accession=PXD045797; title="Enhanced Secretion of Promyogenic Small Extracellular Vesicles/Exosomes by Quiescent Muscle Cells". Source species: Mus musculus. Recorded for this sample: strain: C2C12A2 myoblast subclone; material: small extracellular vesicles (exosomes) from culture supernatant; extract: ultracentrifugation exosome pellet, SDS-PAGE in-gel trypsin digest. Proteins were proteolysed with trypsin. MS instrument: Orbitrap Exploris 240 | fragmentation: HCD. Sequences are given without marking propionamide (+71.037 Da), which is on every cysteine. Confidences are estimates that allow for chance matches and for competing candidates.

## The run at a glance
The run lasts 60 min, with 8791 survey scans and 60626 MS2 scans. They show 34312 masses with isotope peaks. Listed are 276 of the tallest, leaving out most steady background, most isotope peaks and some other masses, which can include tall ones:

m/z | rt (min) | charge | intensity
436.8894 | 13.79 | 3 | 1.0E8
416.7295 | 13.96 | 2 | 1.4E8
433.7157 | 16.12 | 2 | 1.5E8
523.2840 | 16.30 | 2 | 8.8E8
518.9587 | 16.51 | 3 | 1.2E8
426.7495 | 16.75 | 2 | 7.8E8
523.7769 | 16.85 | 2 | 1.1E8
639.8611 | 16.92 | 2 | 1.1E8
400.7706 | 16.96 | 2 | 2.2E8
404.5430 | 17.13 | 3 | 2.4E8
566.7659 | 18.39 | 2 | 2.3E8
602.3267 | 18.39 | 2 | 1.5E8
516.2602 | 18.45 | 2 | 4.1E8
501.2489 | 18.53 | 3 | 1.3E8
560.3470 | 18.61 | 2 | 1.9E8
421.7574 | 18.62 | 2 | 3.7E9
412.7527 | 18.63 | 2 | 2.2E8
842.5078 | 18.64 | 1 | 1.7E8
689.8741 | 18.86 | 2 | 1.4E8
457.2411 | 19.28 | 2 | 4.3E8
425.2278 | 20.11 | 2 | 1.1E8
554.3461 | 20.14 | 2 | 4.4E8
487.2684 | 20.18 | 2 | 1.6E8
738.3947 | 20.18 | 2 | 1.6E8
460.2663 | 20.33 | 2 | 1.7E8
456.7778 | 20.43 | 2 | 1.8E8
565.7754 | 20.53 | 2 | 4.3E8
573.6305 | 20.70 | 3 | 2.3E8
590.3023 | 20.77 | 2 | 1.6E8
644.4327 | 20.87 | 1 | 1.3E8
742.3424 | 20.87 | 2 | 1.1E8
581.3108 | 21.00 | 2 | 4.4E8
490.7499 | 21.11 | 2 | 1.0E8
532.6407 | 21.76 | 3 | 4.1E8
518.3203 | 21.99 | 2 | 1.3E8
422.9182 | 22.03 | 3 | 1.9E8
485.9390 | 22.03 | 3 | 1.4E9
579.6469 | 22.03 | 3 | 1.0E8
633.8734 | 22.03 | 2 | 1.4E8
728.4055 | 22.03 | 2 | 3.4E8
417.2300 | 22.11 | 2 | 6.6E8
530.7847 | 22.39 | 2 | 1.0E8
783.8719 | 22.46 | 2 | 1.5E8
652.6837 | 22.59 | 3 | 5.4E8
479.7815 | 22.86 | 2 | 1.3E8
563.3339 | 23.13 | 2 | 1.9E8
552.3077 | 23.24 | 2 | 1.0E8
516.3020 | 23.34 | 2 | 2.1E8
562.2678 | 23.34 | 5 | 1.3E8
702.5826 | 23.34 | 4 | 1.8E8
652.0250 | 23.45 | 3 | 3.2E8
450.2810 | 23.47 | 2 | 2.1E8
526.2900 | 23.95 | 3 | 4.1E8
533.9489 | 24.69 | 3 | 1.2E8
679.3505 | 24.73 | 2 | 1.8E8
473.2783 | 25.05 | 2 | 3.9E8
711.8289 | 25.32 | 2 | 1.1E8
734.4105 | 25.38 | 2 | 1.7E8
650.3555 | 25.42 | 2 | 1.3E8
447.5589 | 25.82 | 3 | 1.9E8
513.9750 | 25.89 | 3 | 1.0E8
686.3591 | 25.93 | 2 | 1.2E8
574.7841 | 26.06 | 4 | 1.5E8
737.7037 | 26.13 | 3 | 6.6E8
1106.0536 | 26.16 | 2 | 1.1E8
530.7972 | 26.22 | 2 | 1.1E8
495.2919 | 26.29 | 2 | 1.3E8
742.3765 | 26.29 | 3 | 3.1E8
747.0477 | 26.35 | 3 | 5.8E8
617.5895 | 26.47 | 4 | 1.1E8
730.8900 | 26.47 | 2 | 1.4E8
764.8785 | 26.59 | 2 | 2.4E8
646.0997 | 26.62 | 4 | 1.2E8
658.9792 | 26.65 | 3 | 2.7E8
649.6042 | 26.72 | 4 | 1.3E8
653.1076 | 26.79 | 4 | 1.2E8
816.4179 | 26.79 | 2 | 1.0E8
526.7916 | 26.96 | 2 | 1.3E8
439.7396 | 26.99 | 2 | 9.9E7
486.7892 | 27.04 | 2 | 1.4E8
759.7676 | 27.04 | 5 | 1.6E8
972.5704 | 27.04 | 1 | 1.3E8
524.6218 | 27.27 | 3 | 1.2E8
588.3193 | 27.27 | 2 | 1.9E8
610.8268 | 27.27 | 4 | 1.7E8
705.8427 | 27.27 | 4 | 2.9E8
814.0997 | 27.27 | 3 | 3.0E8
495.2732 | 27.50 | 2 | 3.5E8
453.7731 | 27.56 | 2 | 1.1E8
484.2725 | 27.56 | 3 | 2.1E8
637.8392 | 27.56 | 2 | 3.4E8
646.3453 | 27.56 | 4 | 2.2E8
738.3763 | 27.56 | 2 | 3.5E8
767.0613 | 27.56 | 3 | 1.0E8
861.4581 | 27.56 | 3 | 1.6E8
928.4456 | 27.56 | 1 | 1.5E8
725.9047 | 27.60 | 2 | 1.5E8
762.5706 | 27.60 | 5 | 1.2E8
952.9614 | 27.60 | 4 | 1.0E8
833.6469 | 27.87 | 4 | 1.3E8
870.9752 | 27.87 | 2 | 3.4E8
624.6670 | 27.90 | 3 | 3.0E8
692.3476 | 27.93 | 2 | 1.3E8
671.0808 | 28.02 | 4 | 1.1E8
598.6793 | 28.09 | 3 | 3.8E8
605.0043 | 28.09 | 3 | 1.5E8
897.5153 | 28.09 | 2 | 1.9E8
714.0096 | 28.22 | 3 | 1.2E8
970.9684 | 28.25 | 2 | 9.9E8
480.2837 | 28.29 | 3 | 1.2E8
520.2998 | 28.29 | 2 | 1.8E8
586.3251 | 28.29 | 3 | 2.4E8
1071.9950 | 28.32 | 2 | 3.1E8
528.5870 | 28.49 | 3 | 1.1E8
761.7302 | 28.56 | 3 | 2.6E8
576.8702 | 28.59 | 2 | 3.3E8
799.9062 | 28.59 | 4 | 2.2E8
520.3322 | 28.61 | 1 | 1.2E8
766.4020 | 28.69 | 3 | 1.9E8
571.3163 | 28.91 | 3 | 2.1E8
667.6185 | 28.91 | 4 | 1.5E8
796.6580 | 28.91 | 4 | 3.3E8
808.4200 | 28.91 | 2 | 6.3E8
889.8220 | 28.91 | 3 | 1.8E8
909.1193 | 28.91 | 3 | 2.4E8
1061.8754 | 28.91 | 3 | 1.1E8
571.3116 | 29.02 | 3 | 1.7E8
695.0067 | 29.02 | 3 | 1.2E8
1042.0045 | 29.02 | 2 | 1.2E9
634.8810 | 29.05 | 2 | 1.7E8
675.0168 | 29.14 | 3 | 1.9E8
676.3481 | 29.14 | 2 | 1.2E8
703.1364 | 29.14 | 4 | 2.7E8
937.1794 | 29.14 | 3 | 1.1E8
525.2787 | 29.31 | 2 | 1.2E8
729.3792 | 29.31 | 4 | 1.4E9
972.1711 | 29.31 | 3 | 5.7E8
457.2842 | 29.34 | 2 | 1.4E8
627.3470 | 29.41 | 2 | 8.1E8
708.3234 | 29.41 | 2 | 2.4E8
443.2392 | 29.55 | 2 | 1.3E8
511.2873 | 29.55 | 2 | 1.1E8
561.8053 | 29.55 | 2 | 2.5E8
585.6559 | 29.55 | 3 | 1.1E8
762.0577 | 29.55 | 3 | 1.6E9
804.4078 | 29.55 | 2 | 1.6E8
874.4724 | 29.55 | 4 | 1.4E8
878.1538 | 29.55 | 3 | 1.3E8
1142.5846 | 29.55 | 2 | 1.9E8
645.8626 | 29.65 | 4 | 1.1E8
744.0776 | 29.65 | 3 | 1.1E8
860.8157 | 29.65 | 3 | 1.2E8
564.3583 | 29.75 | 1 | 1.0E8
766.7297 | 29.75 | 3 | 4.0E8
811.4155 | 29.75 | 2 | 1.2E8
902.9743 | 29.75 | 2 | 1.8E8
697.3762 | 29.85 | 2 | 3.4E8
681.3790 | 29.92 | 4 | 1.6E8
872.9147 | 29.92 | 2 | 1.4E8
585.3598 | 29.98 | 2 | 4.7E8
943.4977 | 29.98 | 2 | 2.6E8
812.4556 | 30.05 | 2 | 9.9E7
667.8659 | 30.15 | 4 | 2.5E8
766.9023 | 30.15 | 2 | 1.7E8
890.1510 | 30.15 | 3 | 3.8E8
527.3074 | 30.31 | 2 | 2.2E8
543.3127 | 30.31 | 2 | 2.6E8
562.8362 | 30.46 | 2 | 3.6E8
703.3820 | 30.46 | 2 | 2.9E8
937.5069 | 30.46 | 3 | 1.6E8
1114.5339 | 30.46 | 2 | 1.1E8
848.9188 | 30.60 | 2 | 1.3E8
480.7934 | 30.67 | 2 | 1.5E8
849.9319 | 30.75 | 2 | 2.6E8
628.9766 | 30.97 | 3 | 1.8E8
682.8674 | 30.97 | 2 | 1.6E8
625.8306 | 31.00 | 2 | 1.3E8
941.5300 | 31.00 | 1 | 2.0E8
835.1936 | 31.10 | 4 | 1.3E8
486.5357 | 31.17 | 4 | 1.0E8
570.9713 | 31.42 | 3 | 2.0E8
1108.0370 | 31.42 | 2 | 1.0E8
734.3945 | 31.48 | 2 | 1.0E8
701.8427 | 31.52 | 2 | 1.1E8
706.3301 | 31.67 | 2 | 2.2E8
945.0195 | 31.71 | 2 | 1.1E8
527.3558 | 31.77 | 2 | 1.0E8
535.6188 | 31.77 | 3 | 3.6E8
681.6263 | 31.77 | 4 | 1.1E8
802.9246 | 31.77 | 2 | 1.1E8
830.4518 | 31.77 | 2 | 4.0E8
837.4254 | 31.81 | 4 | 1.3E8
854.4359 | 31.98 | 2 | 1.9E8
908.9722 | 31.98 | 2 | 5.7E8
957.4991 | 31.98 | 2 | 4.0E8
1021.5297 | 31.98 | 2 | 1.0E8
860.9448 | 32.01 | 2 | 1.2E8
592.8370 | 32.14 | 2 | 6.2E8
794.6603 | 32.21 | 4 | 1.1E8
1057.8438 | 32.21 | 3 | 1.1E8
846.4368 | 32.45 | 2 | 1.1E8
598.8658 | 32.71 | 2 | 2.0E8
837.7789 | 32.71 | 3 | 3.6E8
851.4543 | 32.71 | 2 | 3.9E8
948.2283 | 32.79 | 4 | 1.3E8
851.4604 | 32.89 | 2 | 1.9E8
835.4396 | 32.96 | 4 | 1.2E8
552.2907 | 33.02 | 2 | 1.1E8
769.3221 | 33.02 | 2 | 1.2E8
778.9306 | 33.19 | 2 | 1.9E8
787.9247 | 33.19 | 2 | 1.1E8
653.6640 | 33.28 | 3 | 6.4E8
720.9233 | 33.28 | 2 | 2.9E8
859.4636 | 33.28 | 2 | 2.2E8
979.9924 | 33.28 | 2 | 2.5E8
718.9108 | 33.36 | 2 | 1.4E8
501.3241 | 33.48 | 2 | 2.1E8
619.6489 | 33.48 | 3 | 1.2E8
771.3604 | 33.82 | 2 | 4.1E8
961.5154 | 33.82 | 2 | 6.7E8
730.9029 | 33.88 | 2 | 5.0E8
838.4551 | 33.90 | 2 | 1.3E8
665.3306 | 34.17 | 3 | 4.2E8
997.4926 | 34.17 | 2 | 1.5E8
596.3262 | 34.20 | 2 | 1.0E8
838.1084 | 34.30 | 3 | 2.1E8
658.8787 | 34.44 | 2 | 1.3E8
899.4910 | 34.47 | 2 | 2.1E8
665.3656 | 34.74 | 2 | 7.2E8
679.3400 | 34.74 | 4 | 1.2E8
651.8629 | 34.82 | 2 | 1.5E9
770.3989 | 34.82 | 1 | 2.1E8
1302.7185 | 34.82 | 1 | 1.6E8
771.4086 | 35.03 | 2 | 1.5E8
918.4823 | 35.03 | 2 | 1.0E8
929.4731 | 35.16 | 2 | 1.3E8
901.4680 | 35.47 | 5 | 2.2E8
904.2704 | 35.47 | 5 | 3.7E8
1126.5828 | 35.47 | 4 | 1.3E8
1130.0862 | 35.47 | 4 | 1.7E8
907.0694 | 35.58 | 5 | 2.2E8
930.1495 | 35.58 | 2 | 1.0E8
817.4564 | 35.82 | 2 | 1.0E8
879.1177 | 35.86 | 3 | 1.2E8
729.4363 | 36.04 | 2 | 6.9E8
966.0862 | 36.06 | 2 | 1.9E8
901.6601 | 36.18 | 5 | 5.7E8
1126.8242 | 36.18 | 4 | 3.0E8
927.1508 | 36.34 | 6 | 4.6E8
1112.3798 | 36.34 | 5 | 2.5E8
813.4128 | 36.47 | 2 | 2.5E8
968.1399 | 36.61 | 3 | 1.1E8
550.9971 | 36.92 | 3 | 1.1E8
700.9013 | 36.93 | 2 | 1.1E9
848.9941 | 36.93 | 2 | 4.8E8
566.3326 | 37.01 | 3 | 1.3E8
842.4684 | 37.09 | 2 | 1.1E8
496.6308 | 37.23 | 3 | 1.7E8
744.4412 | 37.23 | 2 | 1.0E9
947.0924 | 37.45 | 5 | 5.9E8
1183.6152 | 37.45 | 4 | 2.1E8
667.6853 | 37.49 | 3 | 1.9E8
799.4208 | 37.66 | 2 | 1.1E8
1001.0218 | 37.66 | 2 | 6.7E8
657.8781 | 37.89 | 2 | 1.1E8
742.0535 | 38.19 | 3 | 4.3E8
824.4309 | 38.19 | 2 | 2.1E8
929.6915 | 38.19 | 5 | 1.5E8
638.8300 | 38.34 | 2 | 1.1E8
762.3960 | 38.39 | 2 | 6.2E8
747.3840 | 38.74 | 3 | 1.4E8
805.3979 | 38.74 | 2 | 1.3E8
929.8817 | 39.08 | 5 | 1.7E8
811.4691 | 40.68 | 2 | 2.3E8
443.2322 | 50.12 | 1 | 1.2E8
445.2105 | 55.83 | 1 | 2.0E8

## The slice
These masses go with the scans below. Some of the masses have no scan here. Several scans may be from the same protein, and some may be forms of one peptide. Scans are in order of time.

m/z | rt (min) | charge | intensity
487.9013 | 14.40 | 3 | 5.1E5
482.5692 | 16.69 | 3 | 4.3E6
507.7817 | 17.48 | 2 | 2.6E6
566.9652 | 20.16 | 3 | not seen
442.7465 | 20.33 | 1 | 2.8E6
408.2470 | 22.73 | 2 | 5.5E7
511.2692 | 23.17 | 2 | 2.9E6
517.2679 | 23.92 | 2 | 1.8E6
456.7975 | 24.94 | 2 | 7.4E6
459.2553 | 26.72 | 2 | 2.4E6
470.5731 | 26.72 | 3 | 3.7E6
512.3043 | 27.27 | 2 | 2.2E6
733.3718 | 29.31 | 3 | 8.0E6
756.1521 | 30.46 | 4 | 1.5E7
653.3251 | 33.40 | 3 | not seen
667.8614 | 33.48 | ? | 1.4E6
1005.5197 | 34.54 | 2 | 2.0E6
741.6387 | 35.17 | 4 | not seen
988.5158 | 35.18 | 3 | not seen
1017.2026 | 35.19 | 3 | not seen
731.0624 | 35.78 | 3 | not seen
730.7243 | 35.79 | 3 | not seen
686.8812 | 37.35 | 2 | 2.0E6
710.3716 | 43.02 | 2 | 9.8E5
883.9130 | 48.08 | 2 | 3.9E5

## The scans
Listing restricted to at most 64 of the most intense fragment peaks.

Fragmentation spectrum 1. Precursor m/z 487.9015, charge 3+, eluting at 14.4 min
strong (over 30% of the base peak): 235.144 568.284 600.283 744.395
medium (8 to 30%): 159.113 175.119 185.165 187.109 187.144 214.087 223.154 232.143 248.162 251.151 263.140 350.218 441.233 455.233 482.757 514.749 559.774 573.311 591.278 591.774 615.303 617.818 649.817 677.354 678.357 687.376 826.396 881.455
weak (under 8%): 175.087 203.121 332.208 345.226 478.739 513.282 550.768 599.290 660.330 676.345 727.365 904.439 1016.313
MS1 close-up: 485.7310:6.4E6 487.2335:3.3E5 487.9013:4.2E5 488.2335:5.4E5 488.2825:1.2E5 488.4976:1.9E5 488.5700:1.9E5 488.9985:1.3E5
Peptide: YVGNM(ox)HGNEVLGR (0.99)
Peak assignments: y1 at 175.119, y2 at 232.143, y3 at 345.226, y6 at 687.376, y7 at 744.395, y8 at 881.455, y8(2+) at 441.233, y9(2+) at 514.749, y11(2+) at 600.283, y12(2+) at 649.817, b2 at 263.140, y7-17 at 727.365, y11-64(2+) at 568.284, y11-18(2+) at 591.278, y11-17(2+) at 591.774, y12-64(2+) at 617.818, a2 at 235.144

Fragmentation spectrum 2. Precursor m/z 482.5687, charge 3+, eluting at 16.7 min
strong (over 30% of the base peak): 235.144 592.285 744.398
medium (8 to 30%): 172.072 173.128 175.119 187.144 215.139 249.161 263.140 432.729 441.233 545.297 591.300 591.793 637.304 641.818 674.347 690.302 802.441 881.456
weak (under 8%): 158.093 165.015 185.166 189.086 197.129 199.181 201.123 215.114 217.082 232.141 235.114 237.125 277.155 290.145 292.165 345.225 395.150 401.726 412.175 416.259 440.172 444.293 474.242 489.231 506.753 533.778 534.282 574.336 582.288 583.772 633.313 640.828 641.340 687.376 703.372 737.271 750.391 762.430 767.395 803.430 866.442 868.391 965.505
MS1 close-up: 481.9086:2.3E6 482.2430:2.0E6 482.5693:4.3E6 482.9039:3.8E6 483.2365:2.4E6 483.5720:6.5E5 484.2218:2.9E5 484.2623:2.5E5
Against scan 1, the neutral mass is about 16.00 Da lighter. The peaks in common include scan 1's b2, y1, y2, y3, y6, y7, y8 and y8(2+). Shifted by that mass, divided by the ion's charge: scan 1's y9(2+) to 506.753, y11(2+) to 592.285, y12(2+) to 641.818.
Peptide: YVGNMHGNEVLGR (0.99)
Peak assignments: y1 at 175.119, y2 at 232.141, y3 at 345.225, y4 at 444.293, y6 at 687.376, y7 at 744.398, y8 at 881.456, y8(2+) at 441.233, y9(2+) at 506.753, y11(2+) at 592.285, y12(2+) at 641.818, b2 at 263.140, y1-17 at 158.093, y2-17 at 215.114, y11-17(2+) at 583.772, y12-17(2+) at 633.313, a2 at 235.144, a3 at 292.165, int GN at 172.072, int GNMH at 440.172

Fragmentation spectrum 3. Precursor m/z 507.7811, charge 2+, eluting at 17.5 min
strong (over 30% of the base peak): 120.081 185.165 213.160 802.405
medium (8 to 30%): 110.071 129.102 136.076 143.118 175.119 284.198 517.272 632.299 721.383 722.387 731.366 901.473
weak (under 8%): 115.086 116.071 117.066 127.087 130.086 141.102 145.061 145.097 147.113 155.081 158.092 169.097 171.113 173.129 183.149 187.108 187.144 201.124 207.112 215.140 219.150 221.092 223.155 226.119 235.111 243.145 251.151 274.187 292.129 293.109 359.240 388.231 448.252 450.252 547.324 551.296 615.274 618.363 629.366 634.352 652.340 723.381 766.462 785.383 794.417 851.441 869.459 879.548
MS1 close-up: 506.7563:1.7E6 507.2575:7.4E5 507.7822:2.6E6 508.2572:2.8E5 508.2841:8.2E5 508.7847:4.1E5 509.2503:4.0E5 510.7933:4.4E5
Peptide: LVAVDENVR (0.99)
Protein: Platelet-derived growth factor C (Pdgfc, Q8CI19)
Peak assignments: y1 at 175.119, y2 at 274.187, y3 at 388.231, y4 at 517.272, y5 at 632.299, y6 at 731.366, y7 at 802.405, y8 at 901.473, b2 at 213.160, b3 at 284.198, y1-17 at 158.092, y5-17 at 615.274, y7-17 at 785.383, a2 at 185.165, int VA-28 at 143.118, int VA at 171.113

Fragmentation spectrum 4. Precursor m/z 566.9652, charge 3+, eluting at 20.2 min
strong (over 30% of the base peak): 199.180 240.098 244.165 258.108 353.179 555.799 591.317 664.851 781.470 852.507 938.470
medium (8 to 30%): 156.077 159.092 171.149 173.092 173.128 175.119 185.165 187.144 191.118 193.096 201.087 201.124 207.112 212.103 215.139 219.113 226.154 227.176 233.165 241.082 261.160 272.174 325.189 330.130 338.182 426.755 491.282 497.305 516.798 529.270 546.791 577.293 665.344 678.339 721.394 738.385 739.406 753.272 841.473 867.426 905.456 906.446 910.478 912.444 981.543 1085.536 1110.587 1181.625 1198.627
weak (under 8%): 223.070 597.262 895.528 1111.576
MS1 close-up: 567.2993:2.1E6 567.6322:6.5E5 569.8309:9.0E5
Peptide: EQLFAEEAGARPGVPK (0.99)
Protein: von Willebrand factor A domain-containing protein 1 (Vwa1, Q8R2Z5)
Peak assignments: y2 at 244.165, y5 at 497.305, y8 at 781.470, y9 at 852.507, y9(2+) at 426.755, y10 at 981.543, y10(2+) at 491.282, y11 at 1110.587, y11(2+) at 555.799, y12 at 1181.625, y12(2+) at 591.317, y13(2+) at 664.851, y14(2+) at 721.394, b2 at 258.108, y2-18 at 226.154, y11-18(2+) at 546.791, b2-18 at 240.098, b2-17 at 241.082, b3-18 at 353.179, int AE-28 at 173.092, int FA-28 at 191.118, int AE at 201.087, int FA at 219.113, int LF-28 at 233.165, int LF at 261.160, int AEE at 330.130

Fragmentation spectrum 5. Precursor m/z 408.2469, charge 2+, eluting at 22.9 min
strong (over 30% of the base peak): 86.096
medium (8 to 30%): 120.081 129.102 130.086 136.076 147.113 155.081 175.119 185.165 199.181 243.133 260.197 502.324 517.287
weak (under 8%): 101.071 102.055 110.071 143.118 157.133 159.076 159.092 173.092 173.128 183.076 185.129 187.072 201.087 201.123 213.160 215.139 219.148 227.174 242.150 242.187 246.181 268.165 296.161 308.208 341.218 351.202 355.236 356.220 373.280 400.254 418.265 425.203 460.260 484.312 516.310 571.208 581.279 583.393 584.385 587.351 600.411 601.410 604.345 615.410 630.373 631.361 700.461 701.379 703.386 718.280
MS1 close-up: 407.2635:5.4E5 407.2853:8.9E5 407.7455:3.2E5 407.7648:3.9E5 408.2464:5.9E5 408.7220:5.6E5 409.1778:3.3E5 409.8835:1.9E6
Peptide: EALELLK (0.65) / EALELIK (0.20) / another sequence or form (0.15)
Protein: Alpha-enolase (Eno1, P17182) (or a close relative), if the peptide is right
Peak assignments for the first candidate: y1 at 147.113, y2 at 260.197, y3 at 373.280, y4 at 502.324, y5 at 615.410, y5(2+) at 308.208, b2 at 201.087, y1-18 at 129.102, y1-17 at 130.086, y2-18 at 242.187, y4-18 at 484.312, b2-18 at 183.076, b3-18 at 296.161, b4-18 at 425.203, a1 at 102.055, a2 at 173.092, int AL-28 at 157.133, int AL at 185.129, int LL-28 at 199.181, int LE-28 at 215.139, int LL at 227.174, int LE at 243.133, int LEL at 356.220, imm(L/I) at 86.096

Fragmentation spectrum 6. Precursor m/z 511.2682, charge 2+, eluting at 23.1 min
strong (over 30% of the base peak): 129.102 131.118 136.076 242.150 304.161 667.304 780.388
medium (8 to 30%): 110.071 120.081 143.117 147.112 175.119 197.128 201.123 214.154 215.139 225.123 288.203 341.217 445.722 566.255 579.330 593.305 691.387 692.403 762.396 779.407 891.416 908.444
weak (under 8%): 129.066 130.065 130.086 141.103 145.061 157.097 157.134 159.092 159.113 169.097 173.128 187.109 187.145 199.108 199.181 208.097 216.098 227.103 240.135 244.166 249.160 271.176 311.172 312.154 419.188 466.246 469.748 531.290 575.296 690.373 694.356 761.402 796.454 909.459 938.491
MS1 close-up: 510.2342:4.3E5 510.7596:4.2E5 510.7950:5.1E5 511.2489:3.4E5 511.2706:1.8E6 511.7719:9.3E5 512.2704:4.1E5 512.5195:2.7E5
Peptide: IQLTFDER (0.99)
Protein: Platelet-derived growth factor C (Pdgfc, Q8CI19)
Peak assignments: y1 at 175.119, y2 at 304.161, y3 at 419.188, y4 at 566.255, y5 at 667.304, y6 at 780.388, y7 at 908.444, b2 at 242.150, y7-17 at 891.416, y7-18(2+) at 445.722, b2-17 at 225.123, a2 at 214.154, int LT-28 at 187.145, int LT-18 at 197.128, int LT at 215.139, imm(F) at 120.081

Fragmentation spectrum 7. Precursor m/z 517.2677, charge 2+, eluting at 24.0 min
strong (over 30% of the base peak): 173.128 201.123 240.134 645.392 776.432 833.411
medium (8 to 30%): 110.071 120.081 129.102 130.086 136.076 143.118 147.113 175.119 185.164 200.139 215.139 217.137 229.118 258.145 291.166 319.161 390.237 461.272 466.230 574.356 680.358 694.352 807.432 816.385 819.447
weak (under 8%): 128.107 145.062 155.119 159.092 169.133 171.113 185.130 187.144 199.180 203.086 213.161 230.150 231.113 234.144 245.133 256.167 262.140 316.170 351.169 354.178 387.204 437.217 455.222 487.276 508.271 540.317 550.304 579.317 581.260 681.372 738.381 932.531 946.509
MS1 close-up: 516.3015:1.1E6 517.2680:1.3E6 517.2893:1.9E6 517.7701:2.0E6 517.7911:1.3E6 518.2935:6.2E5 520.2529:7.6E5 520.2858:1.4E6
Peptide: SLH(ox)TLFGDK (0.90)
Peak assignments: y1 at 147.113, y2 at 262.140, y3 at 319.161, y4 at 466.230, y5 at 579.317, y6 at 680.358, y7 at 833.411, y8 at 946.509, b2 at 201.123, b3 at 354.178, b4 at 455.222, y1-18 at 129.102, y1-17 at 130.086, y7-17 at 816.385, b4-18 at 437.217, b5-18 at 550.304, a2 at 173.128, precursor-18(2+) at 508.271, int TL-28 at 187.144, int TL at 215.139, imm(H) at 110.071, imm(F) at 120.081

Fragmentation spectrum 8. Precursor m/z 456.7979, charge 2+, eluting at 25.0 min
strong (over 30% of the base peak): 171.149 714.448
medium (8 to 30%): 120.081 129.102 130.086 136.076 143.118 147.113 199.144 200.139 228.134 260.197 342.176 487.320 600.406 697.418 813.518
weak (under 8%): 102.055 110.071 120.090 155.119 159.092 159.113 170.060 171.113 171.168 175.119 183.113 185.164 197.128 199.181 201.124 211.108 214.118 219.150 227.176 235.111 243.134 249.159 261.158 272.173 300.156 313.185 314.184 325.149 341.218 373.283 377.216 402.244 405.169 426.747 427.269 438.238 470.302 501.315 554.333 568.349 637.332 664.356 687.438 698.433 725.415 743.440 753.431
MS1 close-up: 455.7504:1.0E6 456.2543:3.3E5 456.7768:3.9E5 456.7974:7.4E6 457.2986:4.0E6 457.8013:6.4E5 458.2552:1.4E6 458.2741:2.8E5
Peptide: VVNLNLLK (0.99)
Protein: Platelet-derived growth factor C (Pdgfc, Q8CI19)
Peak assignments: y1 at 147.113, y2 at 260.197, y3 at 373.283, y4 at 487.320, y5 at 600.406, y6 at 714.448, y7 at 813.518, b2 at 199.144, b3 at 313.185, y1-18 at 129.102, y1-17 at 130.086, y4-17 at 470.302, y6-17 at 697.418, a2 at 171.149, int LL-28 at 199.181, int NL-28 at 200.139, int VN at 214.118, int LL at 227.176, int NL at 228.134, int LNL at 341.218, int NLN at 342.176

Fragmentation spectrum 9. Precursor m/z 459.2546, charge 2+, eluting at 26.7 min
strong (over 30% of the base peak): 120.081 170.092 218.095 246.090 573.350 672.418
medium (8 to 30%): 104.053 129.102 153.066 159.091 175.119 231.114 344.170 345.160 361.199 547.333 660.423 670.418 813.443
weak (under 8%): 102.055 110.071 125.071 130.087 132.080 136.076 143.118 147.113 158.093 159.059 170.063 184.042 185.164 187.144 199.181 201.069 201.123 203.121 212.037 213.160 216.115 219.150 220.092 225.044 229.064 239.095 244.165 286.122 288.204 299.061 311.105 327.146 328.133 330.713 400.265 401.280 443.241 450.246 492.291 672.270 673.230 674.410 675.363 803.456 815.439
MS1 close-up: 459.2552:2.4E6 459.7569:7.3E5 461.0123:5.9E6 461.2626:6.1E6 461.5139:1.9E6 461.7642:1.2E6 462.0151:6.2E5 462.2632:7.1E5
Peptide: NMVLVWR (0.99)
Protein: Platelet-derived growth factor C (Pdgfc, Q8CI19)
Peak assignments: y1 at 175.119, y2 at 361.199, y4 at 573.350, y5 at 672.418, y6 at 803.456, b2 at 246.090, b3 at 345.160, y1-17 at 158.093, y2-17 at 344.170, y3-17 at 443.241, b2-17 at 229.064, b3-18 at 327.146, b3-17 at 328.133, a2 at 218.095, precursor-18(2+) at 450.246, int VL-28 at 185.164, int MV-28 at 203.121, int VL at 213.160, int MV at 231.114, imm(M) at 104.053, imm(W) at 159.091

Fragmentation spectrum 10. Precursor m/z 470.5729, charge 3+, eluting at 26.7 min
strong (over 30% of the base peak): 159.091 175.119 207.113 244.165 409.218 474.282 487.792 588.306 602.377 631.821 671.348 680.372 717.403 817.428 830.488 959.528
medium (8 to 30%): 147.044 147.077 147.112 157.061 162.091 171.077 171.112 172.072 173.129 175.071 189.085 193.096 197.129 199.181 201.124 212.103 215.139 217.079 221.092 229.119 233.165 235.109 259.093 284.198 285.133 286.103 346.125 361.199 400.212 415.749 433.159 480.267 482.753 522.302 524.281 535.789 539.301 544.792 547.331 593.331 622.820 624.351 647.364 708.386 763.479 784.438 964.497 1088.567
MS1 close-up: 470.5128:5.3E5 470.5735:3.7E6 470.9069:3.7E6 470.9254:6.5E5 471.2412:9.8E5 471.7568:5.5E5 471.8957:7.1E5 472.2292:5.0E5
Peptide: FSSEELDKLWR (0.99)
Protein: Alpha-2-macroglobulin receptor-associated protein (Lrpap1, P55302)
Peak assignments: y1 at 175.119, y2 at 361.199, y3 at 474.282, y4 at 602.377, y5 at 717.403, y6 at 830.488, y6(2+) at 415.749, y7 at 959.528, y7(2+) at 480.267, y8 at 1088.567, y8(2+) at 544.792, y9(2+) at 588.306, y10(2+) at 631.821, b2 at 235.109, y8-18(2+) at 535.789, y10-18(2+) at 622.820, a2 at 207.113, int SS-28 at 147.077, int SS-18 at 157.061, int SS at 175.071, int SE-28 at 189.085, int LD-28 at 201.124, int SE at 217.079, int LD at 229.119, int EE at 259.093, int SEE at 346.125, int SSEE at 433.159, imm(W) at 159.091

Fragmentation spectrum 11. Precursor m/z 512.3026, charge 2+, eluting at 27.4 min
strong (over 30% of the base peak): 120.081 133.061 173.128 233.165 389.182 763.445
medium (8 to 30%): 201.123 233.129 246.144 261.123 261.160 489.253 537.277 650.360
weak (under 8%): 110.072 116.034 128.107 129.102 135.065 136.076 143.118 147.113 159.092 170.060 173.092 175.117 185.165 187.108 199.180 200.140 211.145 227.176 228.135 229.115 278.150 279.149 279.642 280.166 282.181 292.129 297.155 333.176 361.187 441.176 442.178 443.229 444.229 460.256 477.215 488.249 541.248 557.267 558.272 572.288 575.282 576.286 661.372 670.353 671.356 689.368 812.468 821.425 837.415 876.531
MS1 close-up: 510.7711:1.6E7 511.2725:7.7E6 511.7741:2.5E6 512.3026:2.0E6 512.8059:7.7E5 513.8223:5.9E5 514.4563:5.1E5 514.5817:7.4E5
Peptide: FILLYQAR (0.95)
Protein: WD repeat-containing protein 81 (Wdr81, Q5ND34)
Peak assignments: y1 at 175.117, y4 at 537.277, y5 at 650.360, y6 at 763.445, y7 at 876.531, b2 at 261.160, a2 at 233.165, imm(F) at 120.081, imm(Y) at 136.076

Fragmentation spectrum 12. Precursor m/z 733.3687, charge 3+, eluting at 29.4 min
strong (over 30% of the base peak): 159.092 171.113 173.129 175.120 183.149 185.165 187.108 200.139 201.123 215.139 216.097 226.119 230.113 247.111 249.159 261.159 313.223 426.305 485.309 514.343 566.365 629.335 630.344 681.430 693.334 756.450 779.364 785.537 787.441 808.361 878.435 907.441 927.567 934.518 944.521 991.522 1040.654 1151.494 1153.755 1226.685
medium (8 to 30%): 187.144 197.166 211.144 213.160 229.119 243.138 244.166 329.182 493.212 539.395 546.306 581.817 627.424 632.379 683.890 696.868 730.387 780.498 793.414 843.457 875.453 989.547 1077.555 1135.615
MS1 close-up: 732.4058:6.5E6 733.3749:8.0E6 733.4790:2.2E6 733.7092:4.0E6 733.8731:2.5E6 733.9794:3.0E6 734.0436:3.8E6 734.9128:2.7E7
Peptide: (pyro)-QHKPSIIFIDEVDSLCGSR (0.99)
Protein: Vacuolar protein sorting-associated protein 4A (Vps4a, Q8VEJ9)
Peak assignments: y1 at 175.120, y4 at 493.212, y4(2+) at 247.111, y6 at 693.334, y7 at 808.361, y8 at 907.441, y10 at 1151.494, b7 at 787.441, b8 at 934.518, b10(2+) at 581.817

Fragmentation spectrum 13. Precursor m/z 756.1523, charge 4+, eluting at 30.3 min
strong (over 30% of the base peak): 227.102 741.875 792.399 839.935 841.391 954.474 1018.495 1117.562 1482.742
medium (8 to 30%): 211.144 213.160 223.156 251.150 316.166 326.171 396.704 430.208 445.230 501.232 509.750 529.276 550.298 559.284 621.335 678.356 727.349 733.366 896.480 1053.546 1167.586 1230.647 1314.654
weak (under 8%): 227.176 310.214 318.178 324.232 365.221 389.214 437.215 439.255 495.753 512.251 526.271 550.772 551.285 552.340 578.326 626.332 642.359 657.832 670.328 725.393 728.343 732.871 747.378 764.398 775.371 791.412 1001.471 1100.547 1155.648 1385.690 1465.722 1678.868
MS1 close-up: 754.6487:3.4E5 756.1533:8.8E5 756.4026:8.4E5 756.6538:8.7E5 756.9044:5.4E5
Peptide: HIADLAGNPEVILPVPAFNVINGGSHAGNK (0.99)
Protein: Alpha-enolase (Eno1, P17182)
Peak assignments: y3 at 318.178, y4 at 389.214, y5 at 526.271, y7 at 670.328, y8 at 727.349, y9 at 841.391, y10 at 954.474, y11 at 1053.546, y12 at 1167.586, y13 at 1314.654, y13(2+) at 657.832, y14 at 1385.690, y15 at 1482.742, y15(2+) at 741.875, y16(2+) at 791.412, y17 at 1678.868, y17(2+) at 839.935, y18(2+) at 896.480, b2 at 251.150, b4 at 437.215, b5 at 550.298, b6 at 621.335, b7 at 678.356, b8 at 792.399, b8(2+) at 396.704, b9(2+) at 445.230, b10 at 1018.495, b10(2+) at 509.750, b11 at 1117.562, b11(2+) at 559.284, b12 at 1230.647, y15-17 at 1465.722, y15-18(2+) at 732.871, y15-17(2+) at 733.366, b8-17 at 775.371, b10-17 at 1001.471, b10-17(2+) at 501.232, b11-17(2+) at 550.772, a2 at 223.156, int LP at 211.144, int VI at 213.160, int PE at 227.102, int IL at 227.176, int LPV at 310.214, int PAF at 316.166, int PEV at 326.171, int PVPA at 365.221, int PAFN at 430.208, int PEVI at 439.255, int PAFNV at 529.276, int PEVIL at 552.340, int PVPAFN at 626.332, int PAFNVI at 642.359

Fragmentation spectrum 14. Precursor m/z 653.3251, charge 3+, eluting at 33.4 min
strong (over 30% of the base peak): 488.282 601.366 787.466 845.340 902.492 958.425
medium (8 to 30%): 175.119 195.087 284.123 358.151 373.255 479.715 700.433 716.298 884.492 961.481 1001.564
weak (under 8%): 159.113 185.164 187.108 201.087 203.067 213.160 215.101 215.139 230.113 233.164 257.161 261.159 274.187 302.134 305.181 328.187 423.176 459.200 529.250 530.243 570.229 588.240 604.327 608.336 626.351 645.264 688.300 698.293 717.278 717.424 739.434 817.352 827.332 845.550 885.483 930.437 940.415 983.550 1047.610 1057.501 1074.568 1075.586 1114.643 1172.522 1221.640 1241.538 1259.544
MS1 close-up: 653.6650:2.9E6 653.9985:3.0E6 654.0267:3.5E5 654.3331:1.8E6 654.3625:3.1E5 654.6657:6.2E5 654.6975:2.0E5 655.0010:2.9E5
Peptide: unassigned

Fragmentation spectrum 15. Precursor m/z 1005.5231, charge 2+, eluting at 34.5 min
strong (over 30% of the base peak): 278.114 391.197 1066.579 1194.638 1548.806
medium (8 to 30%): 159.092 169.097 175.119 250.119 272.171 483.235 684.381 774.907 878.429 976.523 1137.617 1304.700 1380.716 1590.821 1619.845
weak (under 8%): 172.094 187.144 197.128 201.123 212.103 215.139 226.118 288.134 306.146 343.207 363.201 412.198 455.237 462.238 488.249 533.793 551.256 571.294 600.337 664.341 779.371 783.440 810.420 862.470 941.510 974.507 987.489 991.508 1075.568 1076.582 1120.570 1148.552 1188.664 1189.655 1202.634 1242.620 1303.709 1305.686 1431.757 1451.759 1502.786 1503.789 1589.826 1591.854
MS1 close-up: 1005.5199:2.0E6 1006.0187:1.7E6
Peptide: NYLAPAWGAPWVINNPAR (0.99)
Protein: BTB/POZ domain-containing protein 17 (Btbd17, Q9DB72)
Peak assignments: y1 at 175.119, y3 at 343.207, y5 at 571.294, y6 at 684.381, y7 at 783.440, y9 at 1066.579, y9(2+) at 533.793, y10 at 1137.617, y11 at 1194.638, y12 at 1380.716, y13 at 1451.759, y14 at 1548.806, y14(2+) at 774.907, y15 at 1619.845, y15(2+) at 810.420, b2 at 278.114, b3 at 391.197, b4 at 462.238, a2 at 250.119, a3 at 363.201, int AP at 169.097, int NP at 212.103, int GAP at 226.118, int PAWG at 412.198, int PAWGA at 483.235, imm(W) at 159.092

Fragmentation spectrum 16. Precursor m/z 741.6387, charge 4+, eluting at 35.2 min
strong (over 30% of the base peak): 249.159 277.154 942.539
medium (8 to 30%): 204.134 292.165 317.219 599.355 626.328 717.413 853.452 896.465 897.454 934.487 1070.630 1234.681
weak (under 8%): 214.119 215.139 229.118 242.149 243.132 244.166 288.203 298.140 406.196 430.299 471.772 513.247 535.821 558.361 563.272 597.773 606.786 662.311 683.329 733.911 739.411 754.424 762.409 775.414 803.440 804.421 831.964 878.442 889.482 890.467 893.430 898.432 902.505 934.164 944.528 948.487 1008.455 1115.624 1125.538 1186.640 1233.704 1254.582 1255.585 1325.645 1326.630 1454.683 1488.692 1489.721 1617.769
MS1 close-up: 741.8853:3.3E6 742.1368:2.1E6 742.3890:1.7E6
Peptide: YLEPDRWQVDLDSLYKPTWQLLGK (0.99)
Protein: Platelet-derived growth factor C (Pdgfc, Q8CI19)
Peak assignments: y2 at 204.134, y3 at 317.219, y4 at 430.299, y5 at 558.361, y8 at 942.539, y8(2+) at 471.772, y9 at 1070.630, y9(2+) at 535.821, y10 at 1233.704, y12(2+) at 717.413, y21(3+) at 853.452, y22(3+) at 896.465, y23(3+) at 934.164, b2 at 277.154, b3 at 406.196, b13 at 1617.769, a2 at 249.159, int LE-28 at 215.139, int DL at 229.118, int QL at 242.149, int LE at 243.132, int YK at 292.165, int PTWQ at 513.247, int PTWQL at 626.328, int PDRWQ at 683.329, int PTWQLL at 739.411

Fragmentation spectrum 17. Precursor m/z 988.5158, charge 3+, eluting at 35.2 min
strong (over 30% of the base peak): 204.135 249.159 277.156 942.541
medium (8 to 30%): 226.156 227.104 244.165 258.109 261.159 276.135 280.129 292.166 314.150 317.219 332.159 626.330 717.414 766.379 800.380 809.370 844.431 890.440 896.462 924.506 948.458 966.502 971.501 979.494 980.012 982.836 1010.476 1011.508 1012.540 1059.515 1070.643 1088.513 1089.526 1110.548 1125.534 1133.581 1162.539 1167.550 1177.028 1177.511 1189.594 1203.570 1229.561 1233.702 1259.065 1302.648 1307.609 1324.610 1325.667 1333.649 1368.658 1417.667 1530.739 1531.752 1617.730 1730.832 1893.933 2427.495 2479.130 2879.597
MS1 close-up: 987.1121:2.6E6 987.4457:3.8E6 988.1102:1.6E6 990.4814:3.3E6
The same neutral mass as scan 16, at another charge and at about the same time. The peaks in common include that scan's b2, y2, y3, y8, y9, y10, y12(2+) and y22(3+).
Peptide: YLEPDRWQVDLDSLYKPTWQLLGK (0.90)
Protein: Platelet-derived growth factor C (Pdgfc, Q8CI19)
Peak assignments: y2 at 204.135, y3 at 317.219, y8 at 942.541, y9 at 1070.643, y10 at 1233.702, y12(2+) at 717.414, y22(3+) at 896.462, b2 at 277.156, b8 at 1088.513, b12 at 1530.739, b13 at 1617.730, b13(2+) at 809.370, b14 at 1730.832, b15 at 1893.933, b16(2+) at 1011.508, b18(2+) at 1110.548, b19(2+) at 1203.570, b13-18(2+) at 800.380, a2 at 249.159, precursor-17(3+) at 982.836, int KP at 226.156, int EP at 227.104, int YK at 292.166, int PTWQL at 626.330, b12 isotope at 1531.752

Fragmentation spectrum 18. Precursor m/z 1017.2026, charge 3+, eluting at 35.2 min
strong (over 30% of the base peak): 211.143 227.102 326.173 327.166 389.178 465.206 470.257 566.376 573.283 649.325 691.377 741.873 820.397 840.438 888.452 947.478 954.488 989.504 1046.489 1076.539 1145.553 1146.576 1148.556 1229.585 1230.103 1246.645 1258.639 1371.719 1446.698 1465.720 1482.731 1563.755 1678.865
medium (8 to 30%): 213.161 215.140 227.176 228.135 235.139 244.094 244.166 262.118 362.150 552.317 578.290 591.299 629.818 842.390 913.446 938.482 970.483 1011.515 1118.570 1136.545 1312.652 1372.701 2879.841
Peptide: unknown

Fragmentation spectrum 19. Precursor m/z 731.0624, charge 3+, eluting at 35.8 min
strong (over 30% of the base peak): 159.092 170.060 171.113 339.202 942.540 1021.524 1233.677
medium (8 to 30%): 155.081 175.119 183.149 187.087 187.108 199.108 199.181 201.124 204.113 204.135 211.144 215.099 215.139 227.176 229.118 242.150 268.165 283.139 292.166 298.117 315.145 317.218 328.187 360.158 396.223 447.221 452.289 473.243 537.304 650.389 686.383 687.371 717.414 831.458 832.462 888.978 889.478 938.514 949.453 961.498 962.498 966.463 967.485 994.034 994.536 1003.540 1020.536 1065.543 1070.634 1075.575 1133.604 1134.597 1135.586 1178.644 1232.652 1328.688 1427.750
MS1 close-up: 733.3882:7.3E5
Peptide: WQVDLDSLYKPTWQLLGK isolated at M+1 (0.99)
Protein: Platelet-derived growth factor C (Pdgfc, Q8CI19)
Peak assignments: y2 at 204.135, y3 at 317.218, y8 at 942.540, y9 at 1070.634, y12(2+) at 717.414, y14(2+) at 831.458, y15(2+) at 888.978, y16(2+) at 938.514, b2 at 315.145, y2-17 at 187.108, b2-17 at 298.117, int VDL at 328.187, imm(W) at 159.092, y15(2+) isotope at 889.478

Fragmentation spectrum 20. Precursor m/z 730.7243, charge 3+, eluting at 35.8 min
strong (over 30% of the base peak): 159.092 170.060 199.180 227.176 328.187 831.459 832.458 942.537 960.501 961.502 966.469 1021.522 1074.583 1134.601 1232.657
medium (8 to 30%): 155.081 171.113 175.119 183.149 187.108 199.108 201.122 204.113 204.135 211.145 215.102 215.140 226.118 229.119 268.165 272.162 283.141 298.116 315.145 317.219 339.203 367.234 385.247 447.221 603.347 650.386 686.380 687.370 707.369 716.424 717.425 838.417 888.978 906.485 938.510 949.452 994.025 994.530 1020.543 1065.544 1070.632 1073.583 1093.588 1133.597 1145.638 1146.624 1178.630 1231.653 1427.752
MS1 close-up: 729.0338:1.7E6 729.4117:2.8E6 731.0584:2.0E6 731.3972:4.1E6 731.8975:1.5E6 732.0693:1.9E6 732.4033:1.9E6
Against scan 17, the neutral mass is about 773.37 Da lighter. Shared peaks include that scan's y2, y3, y8 and y9. Moved by the same mass: scan 17's b8 to 315.145 (b2 here).
Peptide: WQVDLDSLYKPTWQLLGK (0.90)
Protein: Platelet-derived growth factor C (Pdgfc, Q8CI19)
Peak assignments: y2 at 204.135, y3 at 317.219, y8 at 942.537, y9 at 1070.632, y14(2+) at 831.459, y15(2+) at 888.978, y16(2+) at 938.510, b2 at 315.145, b16(2+) at 994.025, y2-17 at 187.108, b2-17 at 298.116, int VDL at 328.187, imm(W) at 159.092, b16(2+) isotope at 994.530
Apparently also in the isolation window: LLSALEDLEVLSR, 2+, precursor 729.41. Ions: y1 at 175.119, b2 at 227.176, b4 at 385.247, y5 at 603.347, y6 at 716.424, y8 at 960.501, y9 at 1073.583, y11 at 1231.653

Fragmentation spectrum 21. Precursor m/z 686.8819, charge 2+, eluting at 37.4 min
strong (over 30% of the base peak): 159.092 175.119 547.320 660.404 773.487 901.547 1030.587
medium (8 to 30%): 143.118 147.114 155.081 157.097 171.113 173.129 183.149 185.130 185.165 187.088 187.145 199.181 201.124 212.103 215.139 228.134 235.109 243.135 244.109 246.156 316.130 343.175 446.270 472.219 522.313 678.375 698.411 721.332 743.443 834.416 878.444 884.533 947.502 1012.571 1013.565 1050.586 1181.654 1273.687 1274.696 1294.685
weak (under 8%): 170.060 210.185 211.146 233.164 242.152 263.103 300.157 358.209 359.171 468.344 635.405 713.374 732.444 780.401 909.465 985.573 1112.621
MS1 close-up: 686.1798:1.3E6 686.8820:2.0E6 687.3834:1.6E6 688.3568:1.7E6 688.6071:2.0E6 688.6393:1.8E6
Peptide: VGWEQLLTSIAR (0.99)
Protein: Alpha-actinin-3 (Actn3, O88990)
Peak assignments: y1 at 175.119, y2 at 246.156, y4 at 446.270, y5 at 547.320, y6 at 660.404, y7 at 773.487, y8 at 901.547, y9 at 1030.587, y11 at 1273.687, b2 at 157.097, b3 at 343.175, b4 at 472.219, y9-18 at 1012.571, y9-17 at 1013.565, precursor-17(2+) at 678.375, int SI-28 at 173.129, int IA at 185.130, int LT-28 at 187.145, int SI at 201.124, int LT at 215.139, int GW at 244.109, int WE at 316.130, imm(W) at 159.092, y11 isotope at 1274.696

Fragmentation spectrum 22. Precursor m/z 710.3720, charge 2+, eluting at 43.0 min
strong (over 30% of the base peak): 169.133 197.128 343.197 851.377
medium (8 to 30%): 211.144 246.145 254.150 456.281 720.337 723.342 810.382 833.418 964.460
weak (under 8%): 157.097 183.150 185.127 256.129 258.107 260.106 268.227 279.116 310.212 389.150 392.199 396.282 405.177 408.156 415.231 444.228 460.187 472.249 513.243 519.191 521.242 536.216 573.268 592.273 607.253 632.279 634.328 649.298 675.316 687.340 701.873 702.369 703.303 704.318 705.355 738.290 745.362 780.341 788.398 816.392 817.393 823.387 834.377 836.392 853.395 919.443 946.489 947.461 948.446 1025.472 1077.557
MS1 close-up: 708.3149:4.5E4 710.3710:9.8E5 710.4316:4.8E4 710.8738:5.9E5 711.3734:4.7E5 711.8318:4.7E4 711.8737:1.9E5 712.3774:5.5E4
Peptide: LAMQEFMILPVGA (0.99)
Protein: Alpha-enolase (Eno1, P17182) (or a close relative)
Peak assignments: y3 at 246.145, y4 at 343.197, y5 at 456.281, b2 at 185.127, b4 at 444.228, b5 at 573.268, b6 at 720.337, b7 at 851.377, b8 at 964.460, a7 at 823.387, int PVG at 254.150, int LPV at 310.212, int MQE at 389.150, int FMI at 392.199, int QEF at 405.177, int EFM at 408.156, int AMQE at 460.187, int EFMI at 521.242, int MQEF at 536.216

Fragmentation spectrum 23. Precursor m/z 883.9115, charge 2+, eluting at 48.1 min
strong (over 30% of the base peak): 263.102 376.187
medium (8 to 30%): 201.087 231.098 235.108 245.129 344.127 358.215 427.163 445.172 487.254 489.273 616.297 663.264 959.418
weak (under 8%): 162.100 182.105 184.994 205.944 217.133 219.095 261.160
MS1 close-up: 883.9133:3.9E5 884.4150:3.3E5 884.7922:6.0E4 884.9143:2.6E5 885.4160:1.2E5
Peptide: DFLLPFLEEPMDTEA (0.90)
Protein: 26S proteasome non-ATPase regulatory subunit 3 (Psmd3, P14685)
Peak assignments: y2 at 219.095, y6 at 663.264, b2 at 263.102, b3 at 376.187, b4 at 489.273, y2-18 at 201.087, a2 at 235.108, int PF-28 at 217.133, int TE at 231.098, int PF at 245.129, int FL at 261.160, int PMD at 344.127, int LPF at 358.215, int PMDT at 445.172, int PFLE at 487.254, int PFLEE at 616.297

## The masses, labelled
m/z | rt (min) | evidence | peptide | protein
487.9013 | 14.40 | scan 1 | YVGNM(ox)HGNEVLGR | -
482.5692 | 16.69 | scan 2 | YVGNMHGNEVLGR | -
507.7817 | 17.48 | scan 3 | LVAVDENVR | Pdgfc
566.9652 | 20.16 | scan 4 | EQLFAEEAGARPGVPK | Vwa1
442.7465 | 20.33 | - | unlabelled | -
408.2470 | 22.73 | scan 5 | EALELLK (uncertain) | Eno1 (or a close relative), if the peptide is right
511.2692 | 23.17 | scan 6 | IQLTFDER | Pdgfc
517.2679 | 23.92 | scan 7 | SLH(ox)TLFGDK | -
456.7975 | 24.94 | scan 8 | VVNLNLLK | Pdgfc
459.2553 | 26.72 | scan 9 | NMVLVWR | Pdgfc
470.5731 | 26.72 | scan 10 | FSSEELDKLWR | Lrpap1
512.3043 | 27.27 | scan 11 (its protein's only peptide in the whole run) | FILLYQAR | Wdr81 (rests on one peptide)
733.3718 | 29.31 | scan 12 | (pyro)-QHKPSIIFIDEVDSLCGSR | Vps4a
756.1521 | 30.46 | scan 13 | HIADLAGNPEVILPVPAFNVINGGSHAGNK | Eno1
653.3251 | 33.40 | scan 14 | unlabelled | -
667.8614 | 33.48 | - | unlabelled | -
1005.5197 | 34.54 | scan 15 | NYLAPAWGAPWVINNPAR | Btbd17
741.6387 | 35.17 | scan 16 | YLEPDRWQVDLDSLYKPTWQLLGK | Pdgfc
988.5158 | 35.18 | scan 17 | YLEPDRWQVDLDSLYKPTWQLLGK | Pdgfc
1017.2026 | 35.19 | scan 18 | unlabelled | -
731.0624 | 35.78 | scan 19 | WQVDLDSLYKPTWQLLGK isolated at M+1 | Pdgfc
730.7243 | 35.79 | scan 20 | WQVDLDSLYKPTWQLLGK | Pdgfc
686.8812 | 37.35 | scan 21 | VGWEQLLTSIAR | Actn3
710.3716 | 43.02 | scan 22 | LAMQEFMILPVGA | Eno1 (or a close relative)
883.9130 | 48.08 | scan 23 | DFLLPFLEEPMDTEA | Psmd3

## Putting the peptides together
- Scans 3, 6, 8, 9, 16, 17, 19 and 20: 6 peptides of Platelet-derived growth factor C (Pdgfc, Q8CI19). These scans cover residues 70-93, 202-225 and 235-242 of its 345 residues.
- Scans 13 and 22: 2 peptides of Alpha-enolase (Eno1, P17182). These scans cover residues 133-175 of its 434 residues. 1 of the peptides could also come from a close relative. Scan 5 may belong here too.